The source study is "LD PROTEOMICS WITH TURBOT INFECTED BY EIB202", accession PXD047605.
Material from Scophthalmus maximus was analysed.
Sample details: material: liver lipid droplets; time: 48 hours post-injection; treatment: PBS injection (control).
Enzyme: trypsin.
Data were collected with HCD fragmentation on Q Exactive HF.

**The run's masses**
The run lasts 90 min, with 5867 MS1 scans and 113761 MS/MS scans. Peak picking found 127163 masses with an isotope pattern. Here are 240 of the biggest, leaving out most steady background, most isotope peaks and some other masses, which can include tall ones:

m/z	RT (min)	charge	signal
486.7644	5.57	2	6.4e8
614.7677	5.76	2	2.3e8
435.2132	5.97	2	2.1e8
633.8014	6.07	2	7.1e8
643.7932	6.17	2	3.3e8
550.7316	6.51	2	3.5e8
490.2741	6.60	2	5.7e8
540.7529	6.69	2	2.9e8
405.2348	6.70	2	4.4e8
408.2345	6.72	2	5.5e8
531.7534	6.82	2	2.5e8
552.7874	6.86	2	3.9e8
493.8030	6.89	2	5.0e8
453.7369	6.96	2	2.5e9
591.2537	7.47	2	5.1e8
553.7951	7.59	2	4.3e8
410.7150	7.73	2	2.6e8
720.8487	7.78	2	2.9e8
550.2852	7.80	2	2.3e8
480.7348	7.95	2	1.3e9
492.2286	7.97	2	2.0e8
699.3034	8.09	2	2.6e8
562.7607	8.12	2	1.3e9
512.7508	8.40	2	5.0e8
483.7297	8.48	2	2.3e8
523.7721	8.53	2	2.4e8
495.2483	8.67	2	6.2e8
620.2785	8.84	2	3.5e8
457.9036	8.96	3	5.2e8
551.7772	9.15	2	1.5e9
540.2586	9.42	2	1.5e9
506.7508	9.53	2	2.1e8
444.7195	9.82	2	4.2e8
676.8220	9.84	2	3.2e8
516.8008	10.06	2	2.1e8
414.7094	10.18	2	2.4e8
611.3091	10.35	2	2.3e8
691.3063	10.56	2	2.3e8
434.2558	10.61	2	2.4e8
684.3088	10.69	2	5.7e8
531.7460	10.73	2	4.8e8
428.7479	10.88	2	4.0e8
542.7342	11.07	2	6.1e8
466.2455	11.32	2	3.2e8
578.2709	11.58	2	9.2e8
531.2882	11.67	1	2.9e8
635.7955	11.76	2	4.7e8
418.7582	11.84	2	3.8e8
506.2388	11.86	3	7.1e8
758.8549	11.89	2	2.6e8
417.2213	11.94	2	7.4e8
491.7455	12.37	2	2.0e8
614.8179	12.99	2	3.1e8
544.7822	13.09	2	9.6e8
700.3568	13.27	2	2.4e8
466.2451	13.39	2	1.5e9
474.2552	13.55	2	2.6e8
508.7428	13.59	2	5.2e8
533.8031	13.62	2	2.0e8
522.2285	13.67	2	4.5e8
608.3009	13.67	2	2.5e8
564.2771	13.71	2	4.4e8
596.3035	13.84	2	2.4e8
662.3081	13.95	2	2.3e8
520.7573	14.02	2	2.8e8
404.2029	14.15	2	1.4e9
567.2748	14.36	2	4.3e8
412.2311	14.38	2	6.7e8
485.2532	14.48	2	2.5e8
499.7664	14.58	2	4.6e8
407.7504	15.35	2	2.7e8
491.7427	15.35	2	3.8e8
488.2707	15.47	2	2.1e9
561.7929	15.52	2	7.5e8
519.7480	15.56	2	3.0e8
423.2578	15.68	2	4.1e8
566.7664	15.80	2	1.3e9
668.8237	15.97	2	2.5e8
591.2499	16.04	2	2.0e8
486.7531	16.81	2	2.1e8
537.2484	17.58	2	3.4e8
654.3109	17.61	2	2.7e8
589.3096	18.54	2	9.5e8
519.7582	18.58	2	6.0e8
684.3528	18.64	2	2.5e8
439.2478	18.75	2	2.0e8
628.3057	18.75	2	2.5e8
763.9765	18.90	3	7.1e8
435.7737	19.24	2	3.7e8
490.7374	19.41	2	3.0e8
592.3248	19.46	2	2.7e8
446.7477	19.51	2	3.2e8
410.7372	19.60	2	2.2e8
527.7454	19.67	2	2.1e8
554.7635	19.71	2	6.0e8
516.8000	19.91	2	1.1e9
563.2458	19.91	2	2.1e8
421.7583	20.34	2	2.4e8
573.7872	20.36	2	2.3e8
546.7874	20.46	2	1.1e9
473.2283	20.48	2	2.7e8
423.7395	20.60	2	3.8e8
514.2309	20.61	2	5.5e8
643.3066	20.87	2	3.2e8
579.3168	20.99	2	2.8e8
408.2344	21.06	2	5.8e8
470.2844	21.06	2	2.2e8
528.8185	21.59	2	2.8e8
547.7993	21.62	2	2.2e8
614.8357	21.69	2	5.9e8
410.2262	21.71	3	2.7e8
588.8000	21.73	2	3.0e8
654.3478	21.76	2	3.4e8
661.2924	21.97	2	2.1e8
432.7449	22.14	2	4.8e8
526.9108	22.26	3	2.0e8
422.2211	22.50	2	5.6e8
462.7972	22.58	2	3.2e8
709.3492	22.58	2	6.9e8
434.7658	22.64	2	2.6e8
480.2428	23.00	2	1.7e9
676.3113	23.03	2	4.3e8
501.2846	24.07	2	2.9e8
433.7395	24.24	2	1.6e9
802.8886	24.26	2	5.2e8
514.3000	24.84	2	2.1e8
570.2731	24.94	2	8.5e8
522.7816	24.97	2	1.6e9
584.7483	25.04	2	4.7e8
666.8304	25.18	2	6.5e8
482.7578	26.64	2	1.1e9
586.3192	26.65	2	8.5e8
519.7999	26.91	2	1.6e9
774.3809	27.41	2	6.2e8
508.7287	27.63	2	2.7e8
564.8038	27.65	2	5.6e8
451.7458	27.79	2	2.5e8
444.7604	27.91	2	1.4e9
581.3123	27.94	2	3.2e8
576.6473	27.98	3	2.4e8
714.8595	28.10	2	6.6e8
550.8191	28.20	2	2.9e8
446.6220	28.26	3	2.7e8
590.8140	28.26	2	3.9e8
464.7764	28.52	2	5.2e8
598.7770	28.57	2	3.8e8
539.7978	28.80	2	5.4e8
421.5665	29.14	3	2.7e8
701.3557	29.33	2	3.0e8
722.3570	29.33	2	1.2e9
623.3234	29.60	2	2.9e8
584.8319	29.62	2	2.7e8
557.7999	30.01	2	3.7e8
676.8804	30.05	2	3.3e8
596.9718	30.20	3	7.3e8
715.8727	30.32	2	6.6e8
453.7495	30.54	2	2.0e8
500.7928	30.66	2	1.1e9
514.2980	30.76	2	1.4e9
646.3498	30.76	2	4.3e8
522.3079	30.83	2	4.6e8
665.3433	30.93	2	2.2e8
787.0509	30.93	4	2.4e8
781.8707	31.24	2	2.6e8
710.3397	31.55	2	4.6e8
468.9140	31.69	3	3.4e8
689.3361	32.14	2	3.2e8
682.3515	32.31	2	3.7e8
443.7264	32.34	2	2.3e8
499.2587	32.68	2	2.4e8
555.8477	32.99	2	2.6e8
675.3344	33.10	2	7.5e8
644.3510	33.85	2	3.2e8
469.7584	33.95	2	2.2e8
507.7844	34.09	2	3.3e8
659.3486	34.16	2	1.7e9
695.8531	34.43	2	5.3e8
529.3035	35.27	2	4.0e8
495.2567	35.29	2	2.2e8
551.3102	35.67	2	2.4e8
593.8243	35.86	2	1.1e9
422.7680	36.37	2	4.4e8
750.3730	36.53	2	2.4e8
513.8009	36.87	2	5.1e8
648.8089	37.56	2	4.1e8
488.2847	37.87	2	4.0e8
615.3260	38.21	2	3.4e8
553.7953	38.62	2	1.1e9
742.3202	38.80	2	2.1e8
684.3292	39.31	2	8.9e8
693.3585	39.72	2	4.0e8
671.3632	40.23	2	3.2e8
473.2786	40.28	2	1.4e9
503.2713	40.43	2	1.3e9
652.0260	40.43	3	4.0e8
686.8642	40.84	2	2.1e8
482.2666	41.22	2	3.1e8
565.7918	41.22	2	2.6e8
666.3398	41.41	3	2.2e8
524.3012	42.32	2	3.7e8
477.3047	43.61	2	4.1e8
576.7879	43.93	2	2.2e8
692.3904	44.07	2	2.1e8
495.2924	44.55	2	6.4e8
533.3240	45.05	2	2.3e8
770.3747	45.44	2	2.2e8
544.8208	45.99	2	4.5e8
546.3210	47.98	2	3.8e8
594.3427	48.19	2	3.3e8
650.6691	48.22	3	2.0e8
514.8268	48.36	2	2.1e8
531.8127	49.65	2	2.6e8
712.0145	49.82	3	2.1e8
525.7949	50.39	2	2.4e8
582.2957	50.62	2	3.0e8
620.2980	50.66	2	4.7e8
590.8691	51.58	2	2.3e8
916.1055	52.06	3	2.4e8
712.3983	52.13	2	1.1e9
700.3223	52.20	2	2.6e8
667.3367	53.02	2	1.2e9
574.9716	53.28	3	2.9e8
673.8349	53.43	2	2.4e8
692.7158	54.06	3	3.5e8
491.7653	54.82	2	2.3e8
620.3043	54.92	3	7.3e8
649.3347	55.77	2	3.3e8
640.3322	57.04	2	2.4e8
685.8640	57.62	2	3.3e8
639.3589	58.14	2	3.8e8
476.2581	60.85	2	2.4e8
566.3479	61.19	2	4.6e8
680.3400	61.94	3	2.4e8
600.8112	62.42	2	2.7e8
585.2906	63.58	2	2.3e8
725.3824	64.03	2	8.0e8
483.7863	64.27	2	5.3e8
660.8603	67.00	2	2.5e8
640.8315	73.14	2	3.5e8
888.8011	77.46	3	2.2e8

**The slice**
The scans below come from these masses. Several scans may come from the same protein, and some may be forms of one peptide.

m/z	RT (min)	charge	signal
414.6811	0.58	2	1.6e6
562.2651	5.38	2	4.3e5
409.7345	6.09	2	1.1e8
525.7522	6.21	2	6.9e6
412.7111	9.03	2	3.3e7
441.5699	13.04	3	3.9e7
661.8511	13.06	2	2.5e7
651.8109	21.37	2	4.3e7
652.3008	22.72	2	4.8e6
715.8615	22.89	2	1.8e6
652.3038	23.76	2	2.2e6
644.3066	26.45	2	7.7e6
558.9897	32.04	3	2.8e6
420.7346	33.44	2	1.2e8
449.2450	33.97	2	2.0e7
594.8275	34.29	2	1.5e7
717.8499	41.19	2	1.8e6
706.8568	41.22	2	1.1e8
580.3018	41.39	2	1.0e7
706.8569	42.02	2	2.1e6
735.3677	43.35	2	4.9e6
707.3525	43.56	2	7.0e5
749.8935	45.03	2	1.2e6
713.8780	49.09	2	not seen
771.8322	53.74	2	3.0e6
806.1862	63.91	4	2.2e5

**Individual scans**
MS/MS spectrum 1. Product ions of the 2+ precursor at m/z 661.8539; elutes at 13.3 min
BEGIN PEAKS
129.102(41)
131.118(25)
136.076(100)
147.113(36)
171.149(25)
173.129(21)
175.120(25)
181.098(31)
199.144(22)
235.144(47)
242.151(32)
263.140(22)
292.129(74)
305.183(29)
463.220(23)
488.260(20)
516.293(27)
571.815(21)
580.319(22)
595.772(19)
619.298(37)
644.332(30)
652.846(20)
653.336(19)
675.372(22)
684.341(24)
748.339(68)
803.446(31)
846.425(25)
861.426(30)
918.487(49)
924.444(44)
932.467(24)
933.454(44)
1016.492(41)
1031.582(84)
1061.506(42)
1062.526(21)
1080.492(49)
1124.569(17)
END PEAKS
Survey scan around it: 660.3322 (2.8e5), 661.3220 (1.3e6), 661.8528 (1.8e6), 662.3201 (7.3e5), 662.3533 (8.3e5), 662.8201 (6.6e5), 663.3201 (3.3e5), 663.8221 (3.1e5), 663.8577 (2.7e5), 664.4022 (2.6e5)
Leading candidate: YQLDKDAAISAK
Confidence in the match: 99%
Peak labels: 129.102 -> y1-H2O, 136.076 -> imm Y, 147.113 -> y1, 292.129 -> b2, 305.183 -> y3, 516.293 -> y10++, 571.815 -> y11-NH3++, 580.319 -> y11++, 652.846 -> precursor-H2O++, 653.336 -> precursor-NH3++, 675.372 -> y7, 918.487 -> y9, 1031.582 -> y10
Further peaks fit a co-eluting peptide: YVEAIGGM[Oxidation]SPQR [z=2] - 175.120 -> y1, 263.140 -> b2, 463.220 -> b4, 748.339 -> y7, 861.426 -> y8, 932.467 -> y9, 1061.506 -> y10

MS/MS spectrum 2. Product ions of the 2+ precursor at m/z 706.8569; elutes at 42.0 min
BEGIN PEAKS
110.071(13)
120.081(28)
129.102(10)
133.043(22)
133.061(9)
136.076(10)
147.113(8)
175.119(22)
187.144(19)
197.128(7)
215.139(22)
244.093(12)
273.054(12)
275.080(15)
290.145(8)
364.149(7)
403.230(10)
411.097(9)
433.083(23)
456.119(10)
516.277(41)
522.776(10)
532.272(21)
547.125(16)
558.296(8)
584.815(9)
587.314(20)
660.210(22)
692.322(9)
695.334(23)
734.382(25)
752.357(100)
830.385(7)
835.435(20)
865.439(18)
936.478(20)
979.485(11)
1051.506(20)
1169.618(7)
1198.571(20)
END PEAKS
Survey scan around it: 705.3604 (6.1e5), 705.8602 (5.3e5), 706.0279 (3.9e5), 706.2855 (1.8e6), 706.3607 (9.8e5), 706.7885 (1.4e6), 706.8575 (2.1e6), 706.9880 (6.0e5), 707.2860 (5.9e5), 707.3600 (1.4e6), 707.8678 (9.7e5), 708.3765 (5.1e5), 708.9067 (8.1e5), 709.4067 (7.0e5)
Leading candidate: LTFDTTFAPNTGK
Confidence in the match: 99%
Peak labels: 120.081 -> imm F, 129.102 -> y1-H2O, 147.113 -> y1, 187.144 -> a2, 197.128 -> b2-H2O, 215.139 -> b2, 364.149 -> TFD internal, 516.277 -> y5, 587.314 -> y6, 734.382 -> y7, 835.435 -> y8, 936.478 -> y9, 1051.506 -> y10, 1198.571 -> y11

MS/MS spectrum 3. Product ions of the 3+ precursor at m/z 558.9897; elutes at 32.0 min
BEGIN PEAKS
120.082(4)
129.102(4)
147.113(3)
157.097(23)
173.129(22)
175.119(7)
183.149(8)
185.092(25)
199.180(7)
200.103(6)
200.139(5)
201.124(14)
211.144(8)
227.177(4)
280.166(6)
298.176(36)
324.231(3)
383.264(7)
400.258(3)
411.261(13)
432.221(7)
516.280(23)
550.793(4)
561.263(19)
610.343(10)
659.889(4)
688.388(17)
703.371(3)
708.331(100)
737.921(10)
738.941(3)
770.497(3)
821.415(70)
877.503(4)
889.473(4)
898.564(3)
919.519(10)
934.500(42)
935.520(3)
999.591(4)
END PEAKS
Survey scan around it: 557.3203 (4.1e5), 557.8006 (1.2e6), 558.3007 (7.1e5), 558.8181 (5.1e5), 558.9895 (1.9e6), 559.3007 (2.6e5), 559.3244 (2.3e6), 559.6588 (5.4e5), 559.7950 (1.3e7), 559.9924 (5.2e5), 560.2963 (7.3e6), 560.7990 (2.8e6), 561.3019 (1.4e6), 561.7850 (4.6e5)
Leading candidate: SLVGVGYTQTLRPGVK
Confidence in the match: 99%
Peak labels: 129.102 -> y1-H2O, 147.113 -> y1, 173.129 -> a2, 201.124 -> b2, 400.258 -> y4, 610.343 -> y11++, 659.889 -> y12++, 688.388 -> y13++, 737.921 -> y14++, 770.497 -> y7, 898.564 -> y8, 999.591 -> y9

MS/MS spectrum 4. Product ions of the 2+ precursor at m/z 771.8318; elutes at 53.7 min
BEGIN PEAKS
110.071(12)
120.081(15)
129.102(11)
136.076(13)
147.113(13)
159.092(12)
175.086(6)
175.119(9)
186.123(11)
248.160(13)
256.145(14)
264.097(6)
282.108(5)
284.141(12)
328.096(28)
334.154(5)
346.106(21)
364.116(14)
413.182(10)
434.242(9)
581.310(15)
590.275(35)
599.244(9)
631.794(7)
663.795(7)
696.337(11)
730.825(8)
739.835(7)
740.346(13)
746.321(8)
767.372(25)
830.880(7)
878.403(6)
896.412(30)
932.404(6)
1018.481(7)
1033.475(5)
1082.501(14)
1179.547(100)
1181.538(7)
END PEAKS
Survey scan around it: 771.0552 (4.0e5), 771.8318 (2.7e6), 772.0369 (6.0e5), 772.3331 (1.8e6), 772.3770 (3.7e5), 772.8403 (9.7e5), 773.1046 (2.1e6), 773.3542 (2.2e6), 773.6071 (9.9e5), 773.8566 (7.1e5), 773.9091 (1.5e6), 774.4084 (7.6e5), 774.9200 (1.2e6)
Leading candidate: ESM[Oxidation]PWEADFWTK
Confidence in the match: 99%
Peak labels: 120.081 -> imm F, 129.102 -> y1-H2O, 147.113 -> y1, 159.092 -> imm W, 248.160 -> y2, 256.145 -> PW-CO internal, 284.141 -> PW internal, 334.154 -> FW internal, 346.106 -> b3-H2O, 364.116 -> b3, 413.182 -> PWE internal, 434.242 -> y3, 581.310 -> y4, 590.275 -> y9++, 599.244 -> PWEAD internal, 631.794 -> y10-CH4SO++, 663.795 -> y10++, 696.337 -> y5, 739.835 -> precursor-CH4SO++, 767.372 -> y6, 878.403 -> y7-H2O, 896.412 -> y7, 1082.501 -> y8, 1179.547 -> y9

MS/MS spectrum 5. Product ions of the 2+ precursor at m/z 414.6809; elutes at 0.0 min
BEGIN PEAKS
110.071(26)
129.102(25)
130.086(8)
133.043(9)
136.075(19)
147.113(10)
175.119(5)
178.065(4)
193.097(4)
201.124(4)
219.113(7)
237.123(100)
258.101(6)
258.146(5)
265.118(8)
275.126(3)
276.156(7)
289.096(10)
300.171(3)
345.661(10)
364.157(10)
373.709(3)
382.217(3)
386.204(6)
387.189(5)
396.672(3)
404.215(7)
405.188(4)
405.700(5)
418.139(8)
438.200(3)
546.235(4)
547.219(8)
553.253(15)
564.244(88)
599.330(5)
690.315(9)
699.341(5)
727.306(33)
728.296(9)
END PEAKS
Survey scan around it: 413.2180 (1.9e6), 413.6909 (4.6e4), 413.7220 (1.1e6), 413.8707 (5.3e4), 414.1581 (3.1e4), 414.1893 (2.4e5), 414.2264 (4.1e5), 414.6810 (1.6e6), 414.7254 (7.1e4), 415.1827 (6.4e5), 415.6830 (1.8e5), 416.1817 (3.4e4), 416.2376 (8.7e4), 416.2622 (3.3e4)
Leading candidate: TYC[Carbamidomethyl]EGAK
Confidence in the match: 80%
Alternative assignments: none of these (confidence 20%)
Peak labels: 129.102 -> y1-H2O, 130.086 -> y1-NH3, 133.043 -> imm C(cam), 136.075 -> imm Y, 147.113 -> y1, 201.124 -> y2-NH3, 237.123 -> a2, 258.146 -> y3-NH3, 265.118 -> b2, 364.157 -> y6++, 386.204 -> y4-H2O, 387.189 -> y4-NH3, 404.215 -> y4, 418.139 -> C[Carbamidomethyl]EGA internal, 546.235 -> y5-H2O, 547.219 -> y5-NH3, 564.244 -> y5, 727.306 -> y6

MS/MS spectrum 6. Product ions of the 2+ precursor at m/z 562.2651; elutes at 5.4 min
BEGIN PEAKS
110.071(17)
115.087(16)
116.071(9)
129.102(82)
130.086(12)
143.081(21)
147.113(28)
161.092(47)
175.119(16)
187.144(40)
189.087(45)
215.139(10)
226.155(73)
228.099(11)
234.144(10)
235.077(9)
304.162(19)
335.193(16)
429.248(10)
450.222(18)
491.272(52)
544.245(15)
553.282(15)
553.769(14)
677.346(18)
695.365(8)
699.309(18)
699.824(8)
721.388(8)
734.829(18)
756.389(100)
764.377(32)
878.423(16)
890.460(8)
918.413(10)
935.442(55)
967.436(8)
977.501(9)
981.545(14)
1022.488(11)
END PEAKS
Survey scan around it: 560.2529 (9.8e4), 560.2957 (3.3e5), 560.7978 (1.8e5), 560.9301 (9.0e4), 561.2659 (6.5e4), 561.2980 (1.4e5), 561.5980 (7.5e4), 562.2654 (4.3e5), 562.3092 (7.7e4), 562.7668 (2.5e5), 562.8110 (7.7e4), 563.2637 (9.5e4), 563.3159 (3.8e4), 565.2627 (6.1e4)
Leading candidate: TSGNSNIDTSK
Confidence in the match: 99%
Peak labels: 129.102 -> y1-H2O, 130.086 -> y1-NH3, 147.113 -> y1, 161.092 -> a2, 189.087 -> b2, 228.099 -> b3-H2O, 234.144 -> y2, 335.193 -> y3, 450.222 -> y4, 677.346 -> y6, 764.377 -> y7, 878.423 -> y8, 918.413 -> y9-NH3, 935.442 -> y9

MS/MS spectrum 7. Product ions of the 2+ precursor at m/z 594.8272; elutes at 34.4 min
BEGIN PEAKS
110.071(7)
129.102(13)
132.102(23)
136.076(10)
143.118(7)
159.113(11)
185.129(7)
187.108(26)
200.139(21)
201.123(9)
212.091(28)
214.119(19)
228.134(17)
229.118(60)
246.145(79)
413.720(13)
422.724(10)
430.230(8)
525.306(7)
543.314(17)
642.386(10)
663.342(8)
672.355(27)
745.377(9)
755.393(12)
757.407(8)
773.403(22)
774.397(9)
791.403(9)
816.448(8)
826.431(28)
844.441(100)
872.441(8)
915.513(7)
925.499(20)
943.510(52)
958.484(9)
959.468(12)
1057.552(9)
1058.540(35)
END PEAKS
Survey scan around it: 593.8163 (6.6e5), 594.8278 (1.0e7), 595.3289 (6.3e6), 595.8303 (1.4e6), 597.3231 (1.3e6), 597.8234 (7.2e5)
Leading candidate: VSDKLETAVNL
Confidence in the match: 99%
Peak labels: 132.102 -> y1, 159.113 -> a2, 187.108 -> b2, 214.119 -> VN internal, 228.134 -> y2-H2O, 229.118 -> y2-NH3, 246.145 -> y2, 413.720 -> b8-H2O++, 422.724 -> b8++, 430.230 -> b4, 525.306 -> b5-H2O, 543.314 -> b5, 672.355 -> b6, 755.393 -> b7-H2O, 773.403 -> b7, 816.448 -> a8, 826.431 -> b8-H2O, 844.441 -> b8, 915.513 -> a9, 925.499 -> b9-H2O, 943.510 -> b9, 1057.552 -> b10

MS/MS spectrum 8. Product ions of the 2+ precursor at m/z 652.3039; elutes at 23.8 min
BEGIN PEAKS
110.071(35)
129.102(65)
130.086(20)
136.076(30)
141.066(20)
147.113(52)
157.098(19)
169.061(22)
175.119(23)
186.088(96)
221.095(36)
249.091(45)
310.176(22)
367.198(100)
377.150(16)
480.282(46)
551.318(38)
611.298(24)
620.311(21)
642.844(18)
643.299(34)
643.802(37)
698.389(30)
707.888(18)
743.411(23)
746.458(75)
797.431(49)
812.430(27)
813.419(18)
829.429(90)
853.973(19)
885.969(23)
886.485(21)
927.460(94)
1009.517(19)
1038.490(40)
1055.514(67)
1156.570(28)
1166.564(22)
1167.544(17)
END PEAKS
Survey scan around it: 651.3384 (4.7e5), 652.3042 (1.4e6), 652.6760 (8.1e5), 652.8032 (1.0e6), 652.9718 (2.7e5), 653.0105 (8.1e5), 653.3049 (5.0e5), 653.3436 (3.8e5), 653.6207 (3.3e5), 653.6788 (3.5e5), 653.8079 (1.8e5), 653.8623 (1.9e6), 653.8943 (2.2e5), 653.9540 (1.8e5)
Leading candidate: M[Oxidation]TQN[Deamidated]NFAIGYK
Confidence in the match: 65%
Alternative assignments: M[Oxidation]TQNN[Deamidated]FAIGYK (confidence 30%)
Peak labels (best match): 129.102 -> y1-H2O, 130.086 -> y1-NH3, 136.076 -> imm Y, 147.113 -> y1, 221.095 -> a2, 249.091 -> b2, 310.176 -> y2, 367.198 -> y3, 377.150 -> b3, 480.282 -> y4, 551.318 -> y5, 643.299 -> precursor-H2O++, 643.802 -> precursor-H2O++ isotope, 698.389 -> y6, 812.430 -> y7, 927.460 -> y8, 1038.490 -> y9-NH3, 1055.514 -> y9, 1156.570 -> y10

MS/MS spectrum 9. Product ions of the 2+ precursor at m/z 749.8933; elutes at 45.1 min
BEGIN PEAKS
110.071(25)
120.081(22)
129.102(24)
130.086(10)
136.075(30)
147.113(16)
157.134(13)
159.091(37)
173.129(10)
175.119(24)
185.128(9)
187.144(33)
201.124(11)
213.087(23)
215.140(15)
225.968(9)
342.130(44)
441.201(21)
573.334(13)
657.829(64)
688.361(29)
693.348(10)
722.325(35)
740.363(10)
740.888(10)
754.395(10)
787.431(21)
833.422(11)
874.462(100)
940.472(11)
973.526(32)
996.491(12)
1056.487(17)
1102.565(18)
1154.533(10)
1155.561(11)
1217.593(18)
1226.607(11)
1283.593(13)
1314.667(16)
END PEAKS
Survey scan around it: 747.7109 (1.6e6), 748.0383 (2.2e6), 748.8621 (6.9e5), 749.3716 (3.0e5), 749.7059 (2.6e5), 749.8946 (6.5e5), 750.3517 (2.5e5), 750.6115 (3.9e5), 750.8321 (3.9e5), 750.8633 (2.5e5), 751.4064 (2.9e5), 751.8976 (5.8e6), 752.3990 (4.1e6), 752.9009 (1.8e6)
Leading candidate: LAPDEVSVDIDAVR
Confidence in the match: 99%
Peak labels: 157.134 -> a2, 175.119 -> y1, 185.128 -> b2, 213.087 -> PD internal, 342.130 -> PDE internal, 441.201 -> PDEV internal, 573.334 -> y5, 657.829 -> y12++, 688.361 -> y6, 693.348 -> y13++, 740.888 -> precursor-H2O++, 787.431 -> y7, 874.462 -> y8, 973.526 -> y9, 1102.565 -> y10, 1217.593 -> y11

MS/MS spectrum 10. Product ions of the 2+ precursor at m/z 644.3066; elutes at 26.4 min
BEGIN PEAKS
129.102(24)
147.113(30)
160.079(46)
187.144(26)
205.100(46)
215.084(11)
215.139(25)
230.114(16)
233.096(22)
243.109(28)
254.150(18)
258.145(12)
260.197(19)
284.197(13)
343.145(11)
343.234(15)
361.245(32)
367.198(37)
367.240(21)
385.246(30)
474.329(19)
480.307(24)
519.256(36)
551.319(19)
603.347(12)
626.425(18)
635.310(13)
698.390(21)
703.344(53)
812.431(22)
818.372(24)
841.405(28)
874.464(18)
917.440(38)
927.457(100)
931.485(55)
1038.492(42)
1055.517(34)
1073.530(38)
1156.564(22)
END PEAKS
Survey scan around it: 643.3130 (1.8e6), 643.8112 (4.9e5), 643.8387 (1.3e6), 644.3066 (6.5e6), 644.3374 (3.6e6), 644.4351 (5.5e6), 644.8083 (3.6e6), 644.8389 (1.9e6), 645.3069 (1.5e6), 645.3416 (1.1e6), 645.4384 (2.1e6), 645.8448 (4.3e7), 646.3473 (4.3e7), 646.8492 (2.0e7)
Leading candidate: MTQN[Deamidated]NFAIGYK
Confidence in the match: 95%
Peak labels: 129.102 -> y1-H2O, 147.113 -> y1, 205.100 -> a2, 215.084 -> b2-H2O, 233.096 -> b2, 343.145 -> b3-H2O, 367.198 -> y3, 551.319 -> y5, 698.390 -> y6, 812.431 -> y7, 927.457 -> y8, 1038.492 -> y9-NH3, 1055.517 -> y9, 1156.564 -> y10

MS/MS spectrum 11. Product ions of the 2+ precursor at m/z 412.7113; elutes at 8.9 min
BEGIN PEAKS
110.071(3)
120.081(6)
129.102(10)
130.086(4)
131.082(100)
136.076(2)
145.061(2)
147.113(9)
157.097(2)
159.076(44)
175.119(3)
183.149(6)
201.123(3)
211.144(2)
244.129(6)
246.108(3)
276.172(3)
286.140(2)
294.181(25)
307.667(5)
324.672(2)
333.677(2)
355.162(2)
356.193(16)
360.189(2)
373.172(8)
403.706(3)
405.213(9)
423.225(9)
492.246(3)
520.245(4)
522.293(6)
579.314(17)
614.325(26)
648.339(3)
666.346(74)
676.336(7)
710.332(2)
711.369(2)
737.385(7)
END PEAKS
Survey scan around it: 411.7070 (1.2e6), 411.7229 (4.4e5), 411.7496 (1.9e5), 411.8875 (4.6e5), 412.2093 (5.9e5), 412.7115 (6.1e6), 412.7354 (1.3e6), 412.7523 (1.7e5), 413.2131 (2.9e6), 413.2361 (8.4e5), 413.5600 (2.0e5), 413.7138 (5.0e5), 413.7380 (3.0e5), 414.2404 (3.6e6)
Leading candidate: SASGVEFK
Confidence in the match: 99%
Peak labels: 120.081 -> imm F, 129.102 -> y1-H2O, 130.086 -> y1-NH3, 131.082 -> a2, 145.061 -> SG internal, 147.113 -> y1, 157.097 -> GV internal, 159.076 -> b2, 244.129 -> SGV internal, 246.108 -> b3, 276.172 -> y2-H2O, 286.140 -> GVE internal, 294.181 -> y2, 324.672 -> y6-H2O++, 333.677 -> y6++, 360.189 -> y7-H2O++, 373.172 -> SGVE internal, 403.706 -> precursor-H2O++, 405.213 -> y3-H2O, 423.225 -> y3, 522.293 -> y4, 579.314 -> y5, 648.339 -> y6-H2O, 666.346 -> y6, 737.385 -> y7

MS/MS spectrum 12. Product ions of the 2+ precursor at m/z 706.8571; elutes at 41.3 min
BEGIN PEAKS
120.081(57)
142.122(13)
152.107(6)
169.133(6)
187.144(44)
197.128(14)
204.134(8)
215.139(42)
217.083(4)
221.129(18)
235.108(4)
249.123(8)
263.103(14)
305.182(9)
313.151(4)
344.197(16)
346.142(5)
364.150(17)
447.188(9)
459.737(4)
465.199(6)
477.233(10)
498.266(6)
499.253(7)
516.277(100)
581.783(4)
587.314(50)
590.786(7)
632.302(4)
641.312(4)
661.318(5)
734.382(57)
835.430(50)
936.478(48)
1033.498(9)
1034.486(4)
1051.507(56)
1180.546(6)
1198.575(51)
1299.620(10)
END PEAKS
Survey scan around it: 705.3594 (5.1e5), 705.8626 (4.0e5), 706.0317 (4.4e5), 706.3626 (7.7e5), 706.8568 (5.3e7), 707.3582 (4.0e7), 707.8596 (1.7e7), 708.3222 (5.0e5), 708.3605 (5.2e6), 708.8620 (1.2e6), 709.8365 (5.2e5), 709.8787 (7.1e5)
The same precursor as scan 2. Recurring here: that scan's b2, y5, y6, y7, y8, y9, y10 and y11.
Leading candidate: LTFDTTFAPNTGK
Confidence in the match: 99%
Peak labels: 120.081 -> imm F, 187.144 -> a2, 197.128 -> b2-H2O, 204.134 -> y2, 215.139 -> b2, 217.083 -> DT internal, 221.129 -> TF-CO internal, 235.108 -> FD-CO internal, 249.123 -> TF internal, 263.103 -> FD internal, 305.182 -> y3, 313.151 -> PNT internal, 344.197 -> b3-H2O, 346.142 -> TFD-H2O internal, 364.150 -> TFD internal, 459.737 -> y9-H2O++, 465.199 -> TFDT internal, 477.233 -> b4, 498.266 -> y5-H2O, 499.253 -> y5-NH3, 516.277 -> y5, 587.314 -> y6, 590.786 -> y11-H2O++, 641.312 -> y12-H2O++, 661.318 -> b6-H2O, 734.382 -> y7, 835.430 -> y8, 936.478 -> y9, 1033.498 -> y10-H2O, 1034.486 -> y10-NH3, 1051.507 -> y10, 1198.575 -> y11, 1299.620 -> y12

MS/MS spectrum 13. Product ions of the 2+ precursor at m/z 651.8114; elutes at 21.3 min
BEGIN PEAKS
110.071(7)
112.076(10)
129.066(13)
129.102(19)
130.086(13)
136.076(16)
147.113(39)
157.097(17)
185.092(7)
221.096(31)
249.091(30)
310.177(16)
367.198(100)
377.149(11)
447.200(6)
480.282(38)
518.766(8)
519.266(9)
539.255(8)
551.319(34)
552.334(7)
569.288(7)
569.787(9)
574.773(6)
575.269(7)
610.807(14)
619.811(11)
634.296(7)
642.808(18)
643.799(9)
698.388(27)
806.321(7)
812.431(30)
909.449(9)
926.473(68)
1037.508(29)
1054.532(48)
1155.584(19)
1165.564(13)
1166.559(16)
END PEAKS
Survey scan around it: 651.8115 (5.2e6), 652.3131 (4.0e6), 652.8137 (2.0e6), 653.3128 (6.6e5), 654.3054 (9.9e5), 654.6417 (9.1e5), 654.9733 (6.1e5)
Relative to scan 10, this peptide measures about 15.01 Da heavier. Recurring here: scan 10's y1, y3, y5, y6 and y7.
Leading candidate: M[Oxidation]TQNNFAIGYK
Confidence in the match: 99%
Peak labels: 129.102 -> y1-H2O, 130.086 -> y1-NH3, 136.076 -> imm Y, 147.113 -> y1, 185.092 -> b2-CH4SO, 221.096 -> a2, 249.091 -> b2, 310.177 -> y2, 367.198 -> y3, 377.149 -> b3, 447.200 -> NNFA internal, 480.282 -> y4, 551.319 -> y5, 569.288 -> y10-H2O++, 569.787 -> y10-H2O++ isotope, 619.811 -> precursor-CH4SO++, 642.808 -> precursor-H2O++, 698.388 -> y6, 806.321 -> b7-NH3, 812.431 -> y7, 909.449 -> y8-NH3, 926.473 -> y8, 1037.508 -> y9-NH3, 1054.532 -> y9, 1155.584 -> y10

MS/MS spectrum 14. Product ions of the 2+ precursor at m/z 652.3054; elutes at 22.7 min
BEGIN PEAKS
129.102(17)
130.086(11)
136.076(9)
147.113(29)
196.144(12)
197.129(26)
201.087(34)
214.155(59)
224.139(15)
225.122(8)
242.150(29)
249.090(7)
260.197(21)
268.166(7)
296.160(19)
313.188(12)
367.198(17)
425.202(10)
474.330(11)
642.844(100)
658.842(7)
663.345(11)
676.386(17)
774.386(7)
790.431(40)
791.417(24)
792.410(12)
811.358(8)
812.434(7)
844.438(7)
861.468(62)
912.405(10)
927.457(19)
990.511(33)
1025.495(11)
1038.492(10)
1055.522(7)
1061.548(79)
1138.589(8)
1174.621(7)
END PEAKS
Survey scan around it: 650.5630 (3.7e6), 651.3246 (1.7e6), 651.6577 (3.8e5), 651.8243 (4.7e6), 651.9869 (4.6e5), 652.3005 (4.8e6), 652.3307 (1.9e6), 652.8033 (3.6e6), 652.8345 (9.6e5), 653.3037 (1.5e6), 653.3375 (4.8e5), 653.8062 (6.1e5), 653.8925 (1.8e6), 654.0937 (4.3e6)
Against scan 13, the neutral mass is about 0.99 Da heavier. Shared peaks include that scan's b2, y1, y3 and y7. Shifted by that mass: that scan's y8 to 927.457, y9 to 1055.522.
Leading candidate: M[Oxidation]TQN[Deamidated]NFAIGYK
Confidence in the match: 85%
Alternative assignments: none of these (confidence 15%)
Peak labels: 129.102 -> y1-H2O, 130.086 -> y1-NH3, 136.076 -> imm Y, 147.113 -> y1, 249.090 -> b2, 367.198 -> y3, 812.434 -> y7, 927.457 -> y8, 1038.492 -> y9-NH3, 1055.522 -> y9

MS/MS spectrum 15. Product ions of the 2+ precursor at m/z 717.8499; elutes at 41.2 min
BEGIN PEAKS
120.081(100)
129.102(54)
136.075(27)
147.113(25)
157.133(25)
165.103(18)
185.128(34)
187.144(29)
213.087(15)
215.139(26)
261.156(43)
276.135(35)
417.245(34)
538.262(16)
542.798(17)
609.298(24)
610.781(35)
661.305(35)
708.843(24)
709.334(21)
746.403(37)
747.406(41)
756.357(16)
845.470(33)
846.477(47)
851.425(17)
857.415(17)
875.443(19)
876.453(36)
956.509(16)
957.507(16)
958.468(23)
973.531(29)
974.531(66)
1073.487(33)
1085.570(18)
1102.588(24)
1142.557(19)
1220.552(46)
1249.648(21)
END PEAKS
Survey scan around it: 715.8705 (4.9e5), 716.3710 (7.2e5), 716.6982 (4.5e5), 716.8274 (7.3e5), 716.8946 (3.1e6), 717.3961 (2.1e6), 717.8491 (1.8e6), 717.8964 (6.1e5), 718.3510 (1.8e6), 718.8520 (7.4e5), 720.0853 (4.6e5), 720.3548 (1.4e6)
Leading candidate: no reliable match

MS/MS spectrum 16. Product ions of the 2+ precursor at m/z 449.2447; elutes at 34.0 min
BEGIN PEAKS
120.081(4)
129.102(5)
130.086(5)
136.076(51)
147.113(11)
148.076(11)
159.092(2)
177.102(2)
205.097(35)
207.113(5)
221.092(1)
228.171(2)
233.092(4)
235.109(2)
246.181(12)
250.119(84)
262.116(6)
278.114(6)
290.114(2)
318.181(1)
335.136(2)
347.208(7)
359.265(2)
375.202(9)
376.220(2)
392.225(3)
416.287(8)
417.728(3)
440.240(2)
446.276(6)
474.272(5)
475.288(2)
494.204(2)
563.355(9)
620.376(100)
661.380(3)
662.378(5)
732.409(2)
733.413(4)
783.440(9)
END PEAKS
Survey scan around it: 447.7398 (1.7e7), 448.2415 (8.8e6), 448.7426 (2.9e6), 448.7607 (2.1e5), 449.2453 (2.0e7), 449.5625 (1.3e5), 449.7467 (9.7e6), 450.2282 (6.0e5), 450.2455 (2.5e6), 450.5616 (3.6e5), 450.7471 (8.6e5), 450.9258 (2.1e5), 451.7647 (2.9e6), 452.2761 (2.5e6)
Leading candidate: [Carbamidomethyl]-GYGFGLVK
Confidence in the match: 85%
Alternative assignments: none of these (confidence 15%)
Peak labels: 120.081 -> imm F, 129.102 -> y1-H2O, 130.086 -> y1-NH3, 136.076 -> imm Y, 147.113 -> y1, 177.102 -> GF-CO internal, 205.097 -> GF internal, 221.092 -> YG internal, 228.171 -> y2-H2O, 246.181 -> y2, 250.119 -> a2, 278.114 -> b2, 318.181 -> FGL internal, 335.136 -> b3, 359.265 -> y3, 375.202 -> GFGL internal, 392.225 -> y7++, 416.287 -> y4, 440.240 -> precursor-H2O++, 563.355 -> y5, 620.376 -> y6, 783.440 -> y7

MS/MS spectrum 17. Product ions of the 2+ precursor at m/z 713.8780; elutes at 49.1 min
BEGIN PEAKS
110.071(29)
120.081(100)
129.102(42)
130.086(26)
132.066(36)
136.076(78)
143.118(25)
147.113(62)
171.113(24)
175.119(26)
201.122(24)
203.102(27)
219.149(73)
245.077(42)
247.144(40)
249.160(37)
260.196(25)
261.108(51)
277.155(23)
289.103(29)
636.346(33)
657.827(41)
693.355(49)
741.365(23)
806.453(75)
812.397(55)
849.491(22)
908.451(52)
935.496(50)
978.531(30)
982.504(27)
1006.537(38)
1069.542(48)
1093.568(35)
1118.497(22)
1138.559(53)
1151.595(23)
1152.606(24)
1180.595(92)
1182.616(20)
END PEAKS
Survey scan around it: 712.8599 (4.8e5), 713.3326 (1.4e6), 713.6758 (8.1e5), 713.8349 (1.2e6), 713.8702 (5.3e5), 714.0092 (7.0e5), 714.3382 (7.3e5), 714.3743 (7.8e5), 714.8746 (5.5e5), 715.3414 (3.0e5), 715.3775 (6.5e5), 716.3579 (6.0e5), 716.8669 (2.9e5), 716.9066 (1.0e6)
Leading candidate: VFSSAEGLVQSFR
Confidence in the match: 90%
Peak labels: 120.081 -> imm F, 175.119 -> y1, 219.149 -> a2, 247.144 -> b2, 636.346 -> y5, 806.453 -> y7, 935.496 -> y8, 1006.537 -> y9, 1093.568 -> y10, 1180.595 -> y11

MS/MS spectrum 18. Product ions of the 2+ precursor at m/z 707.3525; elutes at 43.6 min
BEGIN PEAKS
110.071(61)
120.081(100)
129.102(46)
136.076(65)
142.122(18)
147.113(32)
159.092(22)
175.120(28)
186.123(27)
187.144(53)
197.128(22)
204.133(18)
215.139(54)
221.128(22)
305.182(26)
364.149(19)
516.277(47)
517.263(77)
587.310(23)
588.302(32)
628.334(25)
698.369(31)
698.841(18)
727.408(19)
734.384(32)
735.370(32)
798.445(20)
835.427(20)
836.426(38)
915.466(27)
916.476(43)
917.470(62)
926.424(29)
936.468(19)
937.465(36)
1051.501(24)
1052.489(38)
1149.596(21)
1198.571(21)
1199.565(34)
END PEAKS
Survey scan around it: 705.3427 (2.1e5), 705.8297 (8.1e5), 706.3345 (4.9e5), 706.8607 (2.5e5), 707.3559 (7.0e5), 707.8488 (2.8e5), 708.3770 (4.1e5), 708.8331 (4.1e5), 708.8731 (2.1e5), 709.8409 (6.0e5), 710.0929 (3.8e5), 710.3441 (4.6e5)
Compared with scan 12, the neutral mass is about 0.99 Da heavier. Recurring here: that scan's b2, y2 and y3. Shifted by that mass: scan 12's y5 to 517.263, y6 to 588.302, y7 to 735.370, y8 to 836.426, y9 to 937.465.
Leading candidate: LTFDTTFAPN[Deamidated]TGK
Confidence in the match: 95%
Peak labels: 120.081 -> imm F, 129.102 -> y1-H2O, 147.113 -> y1, 186.123 -> y2-H2O, 187.144 -> a2, 197.128 -> b2-H2O, 204.133 -> y2, 215.139 -> b2, 305.182 -> y3, 364.149 -> TFD internal, 517.263 -> y5, 588.302 -> y6, 698.841 -> precursor-NH3++, 735.370 -> y7, 836.426 -> y8, 937.465 -> y9, 1052.489 -> y10, 1199.565 -> y11

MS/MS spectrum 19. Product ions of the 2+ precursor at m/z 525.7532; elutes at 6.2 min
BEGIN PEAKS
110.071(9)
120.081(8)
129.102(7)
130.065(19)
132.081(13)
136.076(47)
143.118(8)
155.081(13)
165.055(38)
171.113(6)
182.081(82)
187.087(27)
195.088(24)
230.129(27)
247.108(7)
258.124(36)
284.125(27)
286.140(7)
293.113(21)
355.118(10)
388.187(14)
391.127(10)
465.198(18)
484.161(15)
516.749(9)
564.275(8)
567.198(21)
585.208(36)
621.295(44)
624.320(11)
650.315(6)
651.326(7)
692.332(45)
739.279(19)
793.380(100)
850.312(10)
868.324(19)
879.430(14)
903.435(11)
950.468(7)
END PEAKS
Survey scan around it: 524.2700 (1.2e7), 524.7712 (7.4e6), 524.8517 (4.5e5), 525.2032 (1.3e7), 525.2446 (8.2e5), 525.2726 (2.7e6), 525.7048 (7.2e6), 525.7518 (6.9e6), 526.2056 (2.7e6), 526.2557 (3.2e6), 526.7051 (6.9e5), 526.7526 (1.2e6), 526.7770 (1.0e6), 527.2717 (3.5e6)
Leading candidate: AWTAGSNSTR
Confidence in the match: 85%
Alternative assignments: none of these (confidence 15%)
Peak labels: 230.129 -> a2, 258.124 -> b2, 388.187 -> y8-H2O++, 516.749 -> precursor-H2O++, 564.275 -> y5, 621.295 -> y6, 692.332 -> y7, 793.380 -> y8

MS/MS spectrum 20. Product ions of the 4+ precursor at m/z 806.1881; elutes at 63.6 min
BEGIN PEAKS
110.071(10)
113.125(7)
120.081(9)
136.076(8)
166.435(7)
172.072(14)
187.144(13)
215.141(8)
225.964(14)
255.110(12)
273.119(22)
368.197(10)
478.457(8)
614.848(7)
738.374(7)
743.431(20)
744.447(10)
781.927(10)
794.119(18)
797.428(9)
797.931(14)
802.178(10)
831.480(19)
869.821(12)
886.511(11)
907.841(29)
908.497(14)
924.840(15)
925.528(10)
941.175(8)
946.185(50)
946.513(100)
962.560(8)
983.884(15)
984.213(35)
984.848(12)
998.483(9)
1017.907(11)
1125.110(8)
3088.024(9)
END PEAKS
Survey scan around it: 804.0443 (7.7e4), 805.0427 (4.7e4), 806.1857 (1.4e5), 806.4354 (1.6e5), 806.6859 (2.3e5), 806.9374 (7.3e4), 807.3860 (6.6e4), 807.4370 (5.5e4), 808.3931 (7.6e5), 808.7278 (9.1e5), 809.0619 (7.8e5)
Leading candidate: no peptide assigned

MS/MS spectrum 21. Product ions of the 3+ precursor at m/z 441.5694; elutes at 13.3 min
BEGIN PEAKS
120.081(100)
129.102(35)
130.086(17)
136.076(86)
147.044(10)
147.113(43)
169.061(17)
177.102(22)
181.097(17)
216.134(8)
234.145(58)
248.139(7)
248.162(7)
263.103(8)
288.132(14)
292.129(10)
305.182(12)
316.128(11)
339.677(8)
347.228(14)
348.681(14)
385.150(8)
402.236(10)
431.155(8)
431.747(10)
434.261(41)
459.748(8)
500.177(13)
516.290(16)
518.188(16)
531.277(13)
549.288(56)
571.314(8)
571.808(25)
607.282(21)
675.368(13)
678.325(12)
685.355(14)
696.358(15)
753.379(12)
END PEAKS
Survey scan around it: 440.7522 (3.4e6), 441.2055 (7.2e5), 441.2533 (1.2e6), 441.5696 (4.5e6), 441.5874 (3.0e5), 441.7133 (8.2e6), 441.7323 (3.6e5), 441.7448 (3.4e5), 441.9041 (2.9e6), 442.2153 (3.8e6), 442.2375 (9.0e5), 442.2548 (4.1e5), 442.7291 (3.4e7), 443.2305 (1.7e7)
Same neutral mass as scan 1, in a different charge state and at about the same time. Recurring here: that scan's b2, y1, y3, y7 and y10++.
Leading candidate: YQLDKDAAISAK
Confidence in the match: 98%
Peak labels: 129.102 -> y1-H2O, 130.086 -> y1-NH3, 136.076 -> imm Y, 147.113 -> y1, 292.129 -> b2, 305.182 -> y3, 402.236 -> y8++, 459.748 -> y9++, 516.290 -> y10++, 571.314 -> y11-H2O++, 571.808 -> y11-NH3++, 675.368 -> y7
Further peaks fit a co-eluting peptide: EGFDSISK [z=2] - 234.145 -> y2, 347.228 -> y3, 434.261 -> y4, 549.288 -> y5, 696.358 -> y6, 753.379 -> y7

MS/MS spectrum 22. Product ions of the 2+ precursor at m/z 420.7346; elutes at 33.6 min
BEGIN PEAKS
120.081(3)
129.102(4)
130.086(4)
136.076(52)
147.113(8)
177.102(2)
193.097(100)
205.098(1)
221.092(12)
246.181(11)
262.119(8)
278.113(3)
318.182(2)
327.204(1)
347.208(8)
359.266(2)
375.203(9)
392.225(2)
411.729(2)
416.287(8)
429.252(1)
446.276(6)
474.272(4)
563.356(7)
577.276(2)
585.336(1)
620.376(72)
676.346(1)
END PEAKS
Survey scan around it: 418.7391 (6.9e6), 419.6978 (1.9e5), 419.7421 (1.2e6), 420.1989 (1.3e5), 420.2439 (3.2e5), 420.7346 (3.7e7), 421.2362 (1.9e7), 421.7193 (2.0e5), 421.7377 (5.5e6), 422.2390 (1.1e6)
Compared with scan 16, this peptide measures about 57.02 Da lighter. The peaks in common include that scan's y1, y2, y3, y4, y5, y6 and y7++. Moved by the same mass: that scan's b2 to 221.092, b3 to 278.113.
Leading candidate: GYGFGLVK
Confidence in the match: 99%
Peak labels: 120.081 -> imm F, 129.102 -> y1-H2O, 130.086 -> y1-NH3, 136.076 -> imm Y, 147.113 -> y1, 177.102 -> GF-CO internal, 193.097 -> a2, 205.098 -> GF internal, 221.092 -> b2, 246.181 -> y2, 262.119 -> GFG internal, 278.113 -> b3, 318.182 -> FGL internal, 359.266 -> y3, 375.203 -> GFGL internal, 392.225 -> y7++, 411.729 -> precursor-H2O++, 416.287 -> y4, 563.356 -> y5, 577.276 -> b6-H2O, 620.376 -> y6, 676.346 -> b7-H2O

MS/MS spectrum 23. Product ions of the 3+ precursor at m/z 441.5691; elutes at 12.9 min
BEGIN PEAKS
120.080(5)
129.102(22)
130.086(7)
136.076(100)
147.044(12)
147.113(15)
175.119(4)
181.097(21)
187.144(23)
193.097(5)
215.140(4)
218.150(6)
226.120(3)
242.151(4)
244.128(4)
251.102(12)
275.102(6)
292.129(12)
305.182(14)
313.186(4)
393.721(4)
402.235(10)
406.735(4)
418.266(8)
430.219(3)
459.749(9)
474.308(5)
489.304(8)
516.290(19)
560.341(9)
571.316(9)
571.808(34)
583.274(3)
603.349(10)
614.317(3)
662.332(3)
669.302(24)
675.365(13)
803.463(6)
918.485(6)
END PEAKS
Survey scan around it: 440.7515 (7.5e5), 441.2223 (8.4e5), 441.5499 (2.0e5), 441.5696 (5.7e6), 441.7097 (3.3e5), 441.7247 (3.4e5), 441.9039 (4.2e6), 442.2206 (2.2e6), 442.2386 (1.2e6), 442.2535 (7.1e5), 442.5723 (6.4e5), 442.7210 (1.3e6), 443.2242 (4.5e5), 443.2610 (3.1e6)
The same precursor as scan 21 and at about the same time. Shared peaks include scan 21's b2, y1, y3, y7, y8++, y9++ and y10++.
Leading candidate: YQLDKDAAISAK
Confidence in the match: 99%
Peak labels: 129.102 -> y1-H2O, 130.086 -> y1-NH3, 136.076 -> imm Y, 147.113 -> y1, 218.150 -> y2, 242.151 -> QL internal, 244.128 -> DK internal, 275.102 -> b2-NH3, 292.129 -> b2, 305.182 -> y3, 393.721 -> y8-NH3++, 402.235 -> y8++, 418.266 -> y4, 459.749 -> y9++, 489.304 -> y5, 516.290 -> y10++, 560.341 -> y6, 571.316 -> y11-H2O++, 571.808 -> y11-NH3++, 675.365 -> y7, 803.463 -> y8, 918.485 -> y9

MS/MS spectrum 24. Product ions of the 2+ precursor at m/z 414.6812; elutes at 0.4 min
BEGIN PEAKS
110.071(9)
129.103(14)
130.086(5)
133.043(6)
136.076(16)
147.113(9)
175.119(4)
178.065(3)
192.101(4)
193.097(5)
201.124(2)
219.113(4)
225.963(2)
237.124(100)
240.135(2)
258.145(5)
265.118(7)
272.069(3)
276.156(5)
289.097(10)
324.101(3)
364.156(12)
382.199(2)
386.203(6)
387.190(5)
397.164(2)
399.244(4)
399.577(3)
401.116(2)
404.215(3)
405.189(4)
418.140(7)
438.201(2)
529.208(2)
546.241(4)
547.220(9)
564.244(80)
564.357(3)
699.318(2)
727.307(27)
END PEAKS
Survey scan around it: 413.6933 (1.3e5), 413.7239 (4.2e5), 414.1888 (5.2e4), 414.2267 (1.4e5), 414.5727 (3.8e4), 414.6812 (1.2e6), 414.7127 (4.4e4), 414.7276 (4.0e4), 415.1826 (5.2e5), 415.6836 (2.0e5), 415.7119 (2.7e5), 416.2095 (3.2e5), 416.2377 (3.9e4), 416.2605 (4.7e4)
Leading candidate: TYC[Carbamidomethyl]EGAK
Confidence in the match: 75%
Alternative assignments: none of these (confidence 25%)
Peak labels: 129.103 -> y1-H2O, 130.086 -> y1-NH3, 133.043 -> imm C(cam), 136.076 -> imm Y, 147.113 -> y1, 201.124 -> y2-NH3, 237.124 -> a2, 258.145 -> y3-NH3, 265.118 -> b2, 324.101 -> YC[Carbamidomethyl] internal, 364.156 -> y6++, 386.203 -> y4-H2O, 387.190 -> y4-NH3, 404.215 -> y4, 418.140 -> C[Carbamidomethyl]EGA internal, 547.220 -> y5-NH3, 564.244 -> y5, 727.307 -> y6

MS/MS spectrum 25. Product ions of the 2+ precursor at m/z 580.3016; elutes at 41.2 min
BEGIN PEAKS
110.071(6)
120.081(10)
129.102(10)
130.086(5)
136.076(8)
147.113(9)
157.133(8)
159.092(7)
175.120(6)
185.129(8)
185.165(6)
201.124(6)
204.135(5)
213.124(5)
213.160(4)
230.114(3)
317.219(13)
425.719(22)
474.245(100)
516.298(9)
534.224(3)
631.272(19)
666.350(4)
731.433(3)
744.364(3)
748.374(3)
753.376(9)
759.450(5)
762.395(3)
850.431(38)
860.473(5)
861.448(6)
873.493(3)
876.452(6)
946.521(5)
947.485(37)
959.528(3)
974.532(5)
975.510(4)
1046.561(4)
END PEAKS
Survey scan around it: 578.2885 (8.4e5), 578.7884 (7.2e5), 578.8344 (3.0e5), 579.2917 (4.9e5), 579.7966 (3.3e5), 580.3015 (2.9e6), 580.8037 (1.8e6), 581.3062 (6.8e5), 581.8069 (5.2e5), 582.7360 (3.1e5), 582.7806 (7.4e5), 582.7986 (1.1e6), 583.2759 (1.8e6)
Leading candidate: [Acetyl]-AVPPSYADLGK
Confidence in the match: 99%
Peak labels: 129.102 -> y1-H2O, 130.086 -> y1-NH3, 136.076 -> imm Y, 147.113 -> y1, 185.129 -> a2, 204.135 -> y2, 213.124 -> b2, 317.219 -> y3, 425.719 -> y8++, 474.245 -> y9++, 534.224 -> PSYAD internal, 631.272 -> PPSYAD internal, 666.350 -> y6, 753.376 -> y7, 850.431 -> y8, 947.485 -> y9, 1046.561 -> y10

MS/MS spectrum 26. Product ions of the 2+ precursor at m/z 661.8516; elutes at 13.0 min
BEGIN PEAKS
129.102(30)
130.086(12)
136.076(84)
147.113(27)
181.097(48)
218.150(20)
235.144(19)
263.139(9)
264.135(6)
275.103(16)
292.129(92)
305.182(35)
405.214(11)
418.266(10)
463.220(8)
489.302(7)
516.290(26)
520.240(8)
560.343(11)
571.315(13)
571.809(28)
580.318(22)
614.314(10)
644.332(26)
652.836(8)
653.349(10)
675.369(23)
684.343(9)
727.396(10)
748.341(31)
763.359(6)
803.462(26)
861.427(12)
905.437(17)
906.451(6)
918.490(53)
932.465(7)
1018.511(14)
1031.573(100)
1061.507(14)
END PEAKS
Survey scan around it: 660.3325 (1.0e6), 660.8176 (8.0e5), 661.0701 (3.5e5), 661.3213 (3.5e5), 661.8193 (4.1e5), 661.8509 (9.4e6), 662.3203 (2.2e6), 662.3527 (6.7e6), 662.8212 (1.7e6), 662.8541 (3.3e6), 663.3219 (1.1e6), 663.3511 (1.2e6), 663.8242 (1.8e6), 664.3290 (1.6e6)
The same neutral mass as scan 21, at another charge and at about the same time. Shared peaks include scan 21's b2, y1, y3, y7 and y10++.
Leading candidate: YQLDKDAAISAK
Confidence in the match: 99%
Peak labels: 129.102 -> y1-H2O, 130.086 -> y1-NH3, 136.076 -> imm Y, 147.113 -> y1, 218.150 -> y2, 264.135 -> a2, 275.103 -> b2-NH3, 292.129 -> b2, 305.182 -> y3, 405.214 -> b3, 418.266 -> y4, 489.302 -> y5, 516.290 -> y10++, 520.240 -> b4, 560.343 -> y6, 571.315 -> y11-H2O++, 571.809 -> y11-NH3++, 580.318 -> y11++, 675.369 -> y7, 763.359 -> b6, 803.462 -> y8, 905.437 -> b8, 918.490 -> y9, 1018.511 -> b9, 1031.573 -> y10
Further peaks fit a co-eluting peptide: YVEAIGGM[Oxidation]SPQR [z=2] - 263.139 -> b2, 463.220 -> b4, 748.341 -> y7, 861.427 -> y8, 932.465 -> y9, 1061.507 -> y10

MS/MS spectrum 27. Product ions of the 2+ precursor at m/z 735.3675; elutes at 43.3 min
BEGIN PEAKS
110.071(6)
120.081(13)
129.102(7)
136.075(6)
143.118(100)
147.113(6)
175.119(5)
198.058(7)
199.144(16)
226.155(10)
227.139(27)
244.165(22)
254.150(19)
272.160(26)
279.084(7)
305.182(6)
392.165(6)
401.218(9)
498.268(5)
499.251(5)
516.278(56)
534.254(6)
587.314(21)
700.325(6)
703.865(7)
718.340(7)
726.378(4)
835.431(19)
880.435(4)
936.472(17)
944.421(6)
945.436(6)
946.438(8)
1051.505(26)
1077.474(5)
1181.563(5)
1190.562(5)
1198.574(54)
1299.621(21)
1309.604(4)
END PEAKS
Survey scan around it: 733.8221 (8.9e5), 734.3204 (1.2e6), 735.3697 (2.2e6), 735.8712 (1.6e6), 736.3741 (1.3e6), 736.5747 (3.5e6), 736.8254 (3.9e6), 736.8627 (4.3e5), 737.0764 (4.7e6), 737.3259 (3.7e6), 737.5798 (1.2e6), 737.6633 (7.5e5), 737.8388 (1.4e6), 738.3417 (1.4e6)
Compared with scan 12, the neutral mass is about 57.02 Da heavier. Recurring here: scan 12's y3, y5, y6, y8, y9, y11 and y12. Moved by the same mass: that scan's b2 to 272.160, b4 to 534.254.
Leading candidate: [Carbamidomethyl]-LTFDTTFAPNTGK
Confidence in the match: 85%
Alternative assignments: none of these (confidence 15%)
Peak labels: 120.081 -> imm F, 129.102 -> y1-H2O, 143.118 -> a1, 147.113 -> y1, 244.165 -> a2, 254.150 -> b2-H2O, 272.160 -> b2, 305.182 -> y3, 401.218 -> b3-H2O, 498.268 -> y5-H2O, 499.251 -> y5-NH3, 516.278 -> y5, 534.254 -> b4, 587.314 -> y6, 718.340 -> b6-H2O, 835.431 -> y8, 936.472 -> y9, 1051.505 -> b9, 1198.574 -> y11, 1299.621 -> y12

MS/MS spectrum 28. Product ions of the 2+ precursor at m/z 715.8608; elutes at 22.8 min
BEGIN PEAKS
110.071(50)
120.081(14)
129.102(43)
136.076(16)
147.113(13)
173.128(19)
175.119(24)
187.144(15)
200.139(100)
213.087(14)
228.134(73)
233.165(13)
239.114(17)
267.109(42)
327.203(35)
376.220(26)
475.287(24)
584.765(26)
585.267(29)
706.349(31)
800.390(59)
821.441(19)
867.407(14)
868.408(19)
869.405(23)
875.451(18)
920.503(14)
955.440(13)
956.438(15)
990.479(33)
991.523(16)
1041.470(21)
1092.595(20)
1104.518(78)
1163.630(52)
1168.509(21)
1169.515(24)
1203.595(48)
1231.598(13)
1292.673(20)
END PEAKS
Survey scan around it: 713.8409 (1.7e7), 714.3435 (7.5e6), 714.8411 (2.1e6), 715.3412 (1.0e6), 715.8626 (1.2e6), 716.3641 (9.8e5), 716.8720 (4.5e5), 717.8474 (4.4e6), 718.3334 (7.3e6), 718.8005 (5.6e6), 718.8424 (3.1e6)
Leading candidate: NLVNDDDAVVGATK
Confidence in the match: 99%
Peak labels: 129.102 -> y1-H2O, 147.113 -> y1, 200.139 -> a2, 228.134 -> b2, 327.203 -> b3, 376.220 -> y4, 475.287 -> y5, 875.451 -> y9, 956.438 -> b9, 990.479 -> y10, 1104.518 -> y11, 1203.595 -> y12

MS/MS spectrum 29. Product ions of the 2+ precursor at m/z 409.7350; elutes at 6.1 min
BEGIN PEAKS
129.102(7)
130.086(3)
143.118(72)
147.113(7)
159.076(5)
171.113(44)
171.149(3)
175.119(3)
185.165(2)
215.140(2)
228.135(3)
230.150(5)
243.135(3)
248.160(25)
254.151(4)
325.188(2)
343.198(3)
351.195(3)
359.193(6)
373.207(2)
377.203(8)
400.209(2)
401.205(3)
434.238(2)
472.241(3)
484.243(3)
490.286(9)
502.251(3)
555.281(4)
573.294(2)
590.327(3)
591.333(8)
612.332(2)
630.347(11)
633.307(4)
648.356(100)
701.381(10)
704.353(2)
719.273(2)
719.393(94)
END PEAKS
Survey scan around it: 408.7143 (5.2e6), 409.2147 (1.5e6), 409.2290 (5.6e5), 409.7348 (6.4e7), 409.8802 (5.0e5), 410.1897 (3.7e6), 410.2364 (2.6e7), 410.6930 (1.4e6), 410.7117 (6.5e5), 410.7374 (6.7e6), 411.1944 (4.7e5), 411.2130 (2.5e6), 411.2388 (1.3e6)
Leading candidate: VAGTLETK
Confidence in the match: 99%
Peak labels: 129.102 -> y1-H2O, 130.086 -> y1-NH3, 143.118 -> a2, 147.113 -> y1, 159.076 -> GT internal, 171.113 -> b2, 215.140 -> TL internal, 228.135 -> b3, 230.150 -> y2-H2O, 243.135 -> LE internal, 248.160 -> y2, 343.198 -> AGTL internal, 351.195 -> y7-H2O++, 359.193 -> y3-H2O, 377.203 -> y3, 401.205 -> GTLE internal, 490.286 -> y4, 591.333 -> y5, 630.347 -> y6-H2O, 648.356 -> y6, 701.381 -> y7-H2O, 719.393 -> y7

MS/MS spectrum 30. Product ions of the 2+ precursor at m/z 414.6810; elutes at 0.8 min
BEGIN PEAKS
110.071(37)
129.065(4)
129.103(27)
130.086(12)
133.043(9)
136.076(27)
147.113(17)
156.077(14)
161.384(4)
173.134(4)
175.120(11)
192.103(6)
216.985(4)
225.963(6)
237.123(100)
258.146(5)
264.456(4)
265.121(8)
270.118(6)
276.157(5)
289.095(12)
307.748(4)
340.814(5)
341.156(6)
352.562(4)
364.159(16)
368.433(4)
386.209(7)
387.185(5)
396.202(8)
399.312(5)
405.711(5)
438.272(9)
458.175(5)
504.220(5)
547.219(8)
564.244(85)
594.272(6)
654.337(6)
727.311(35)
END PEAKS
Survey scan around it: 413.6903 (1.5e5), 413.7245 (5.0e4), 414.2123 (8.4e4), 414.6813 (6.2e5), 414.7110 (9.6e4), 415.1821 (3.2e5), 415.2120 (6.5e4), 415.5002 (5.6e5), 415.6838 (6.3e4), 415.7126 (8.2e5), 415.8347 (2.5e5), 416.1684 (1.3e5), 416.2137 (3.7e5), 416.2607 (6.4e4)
Leading candidate: TYC[Carbamidomethyl]EGAK
Confidence in the match: 40%
Alternative assignments: none of these (confidence 60%)
Peak labels: 129.065 -> GA internal, 129.103 -> y1-H2O, 130.086 -> y1-NH3, 133.043 -> imm C(cam), 136.076 -> imm Y, 147.113 -> y1, 237.123 -> a2, 258.146 -> y3-NH3, 265.121 -> b2, 364.159 -> y6++, 386.209 -> y4-H2O, 387.185 -> y4-NH3, 547.219 -> y5-NH3, 564.244 -> y5, 727.311 -> y6

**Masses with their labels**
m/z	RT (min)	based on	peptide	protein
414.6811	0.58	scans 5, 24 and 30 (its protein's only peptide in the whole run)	TYC[Carbamidomethyl]EGAK (uncertain)	Uncharacterized protein (A0A6A4TRF3), if the peptide is right (rests on one peptide)
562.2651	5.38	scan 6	TSGNSNIDTSK	Non-selective voltage-gated ion channel VDAC2 (A0A2U9CCW5)
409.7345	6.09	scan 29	VAGTLETK	Non-selective voltage-gated ion channel VDAC2 (A0A2U9CCW5)
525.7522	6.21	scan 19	AWTAGSNSTR	Non-selective voltage-gated ion channel VDAC2 (A0A2U9CCW5)
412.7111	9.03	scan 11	SASGVEFK	Non-selective voltage-gated ion channel VDAC2 (A0A2U9CCW5)
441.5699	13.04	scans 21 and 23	YQLDKDAAISAK	Non-selective voltage-gated ion channel VDAC2 (A0A2U9CCW5)
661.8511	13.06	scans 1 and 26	YQLDKDAAISAK	Non-selective voltage-gated ion channel VDAC2 (A0A2U9CCW5)
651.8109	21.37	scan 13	M[Oxidation]TQNNFAIGYK	Non-selective voltage-gated ion channel VDAC2 (A0A2U9CCW5)
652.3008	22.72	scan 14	M[Oxidation]TQN[Deamidated]NFAIGYK	Non-selective voltage-gated ion channel VDAC2 (A0A2U9CCW5)
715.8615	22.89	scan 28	NLVNDDDAVVGATK	Ubiquitin-protein ligase E3A (A0A2U9AVZ9)
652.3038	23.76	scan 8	M[Oxidation]TQN[Deamidated]NFAIGYK (site uncertain)	Non-selective voltage-gated ion channel VDAC2 (A0A2U9CCW5)
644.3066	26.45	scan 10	MTQN[Deamidated]NFAIGYK	Non-selective voltage-gated ion channel VDAC2 (A0A2U9CCW5)
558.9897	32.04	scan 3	SLVGVGYTQTLRPGVK	Non-selective voltage-gated ion channel VDAC2 (A0A2U9CCW5)
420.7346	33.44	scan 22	GYGFGLVK	Non-selective voltage-gated ion channel VDAC2 (A0A2U9CCW5)
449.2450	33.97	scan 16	[Carbamidomethyl]-GYGFGLVK	Non-selective voltage-gated ion channel VDAC2 (A0A2U9CCW5)
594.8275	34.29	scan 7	VSDKLETAVNL	Non-selective voltage-gated ion channel VDAC2 (A0A2U9CCW5)
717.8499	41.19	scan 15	not assigned	-
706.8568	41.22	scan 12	LTFDTTFAPNTGK	Non-selective voltage-gated ion channel VDAC2 (A0A2U9CCW5)
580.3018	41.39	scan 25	[Acetyl]-AVPPSYADLGK	Non-selective voltage-gated ion channel VDAC2 (A0A2U9CCW5)
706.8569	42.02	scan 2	LTFDTTFAPNTGK	Non-selective voltage-gated ion channel VDAC2 (A0A2U9CCW5)
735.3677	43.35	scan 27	[Carbamidomethyl]-LTFDTTFAPNTGK	Non-selective voltage-gated ion channel VDAC2 (A0A2U9CCW5)
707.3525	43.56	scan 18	LTFDTTFAPN[Deamidated]TGK	Non-selective voltage-gated ion channel VDAC2 (A0A2U9CCW5)
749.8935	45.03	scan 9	LAPDEVSVDIDAVR	Ubiquitin-protein ligase E3A (A0A2U9AVZ9)
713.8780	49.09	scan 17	VFSSAEGLVQSFR	Ubiquitin-protein ligase E3A (A0A2U9AVZ9)
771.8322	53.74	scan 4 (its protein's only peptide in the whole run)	ESM[Oxidation]PWEADFWTK	Ig-like domain-containing protein (A0A8D3ECU8) (rests on one peptide)
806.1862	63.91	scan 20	not assigned	-

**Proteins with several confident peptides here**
- Scans 1, 2, 3, 6, 7, 8, 10, 11, 12, 13, 14, 16, 18, 19, 21, 22, 23, 25, 26, 27 and 29: 11 peptides of Non-selective voltage-gated ion channel VDAC2 (SMAX5B_017984, A0A2U9CCW5). These scans cover residues 2-12, 21-28, 35-61, 97-109, 164-174, 198-218, 225-236 and 241-256 of its 283 residues.
- Scans 9, 17 and 28: 3 peptides of Ubiquitin-protein ligase E3A (LOC118299429, A0A2U9AVZ9). These scans cover residues 175-187, 248-261 and 381-394 of its 896 residues.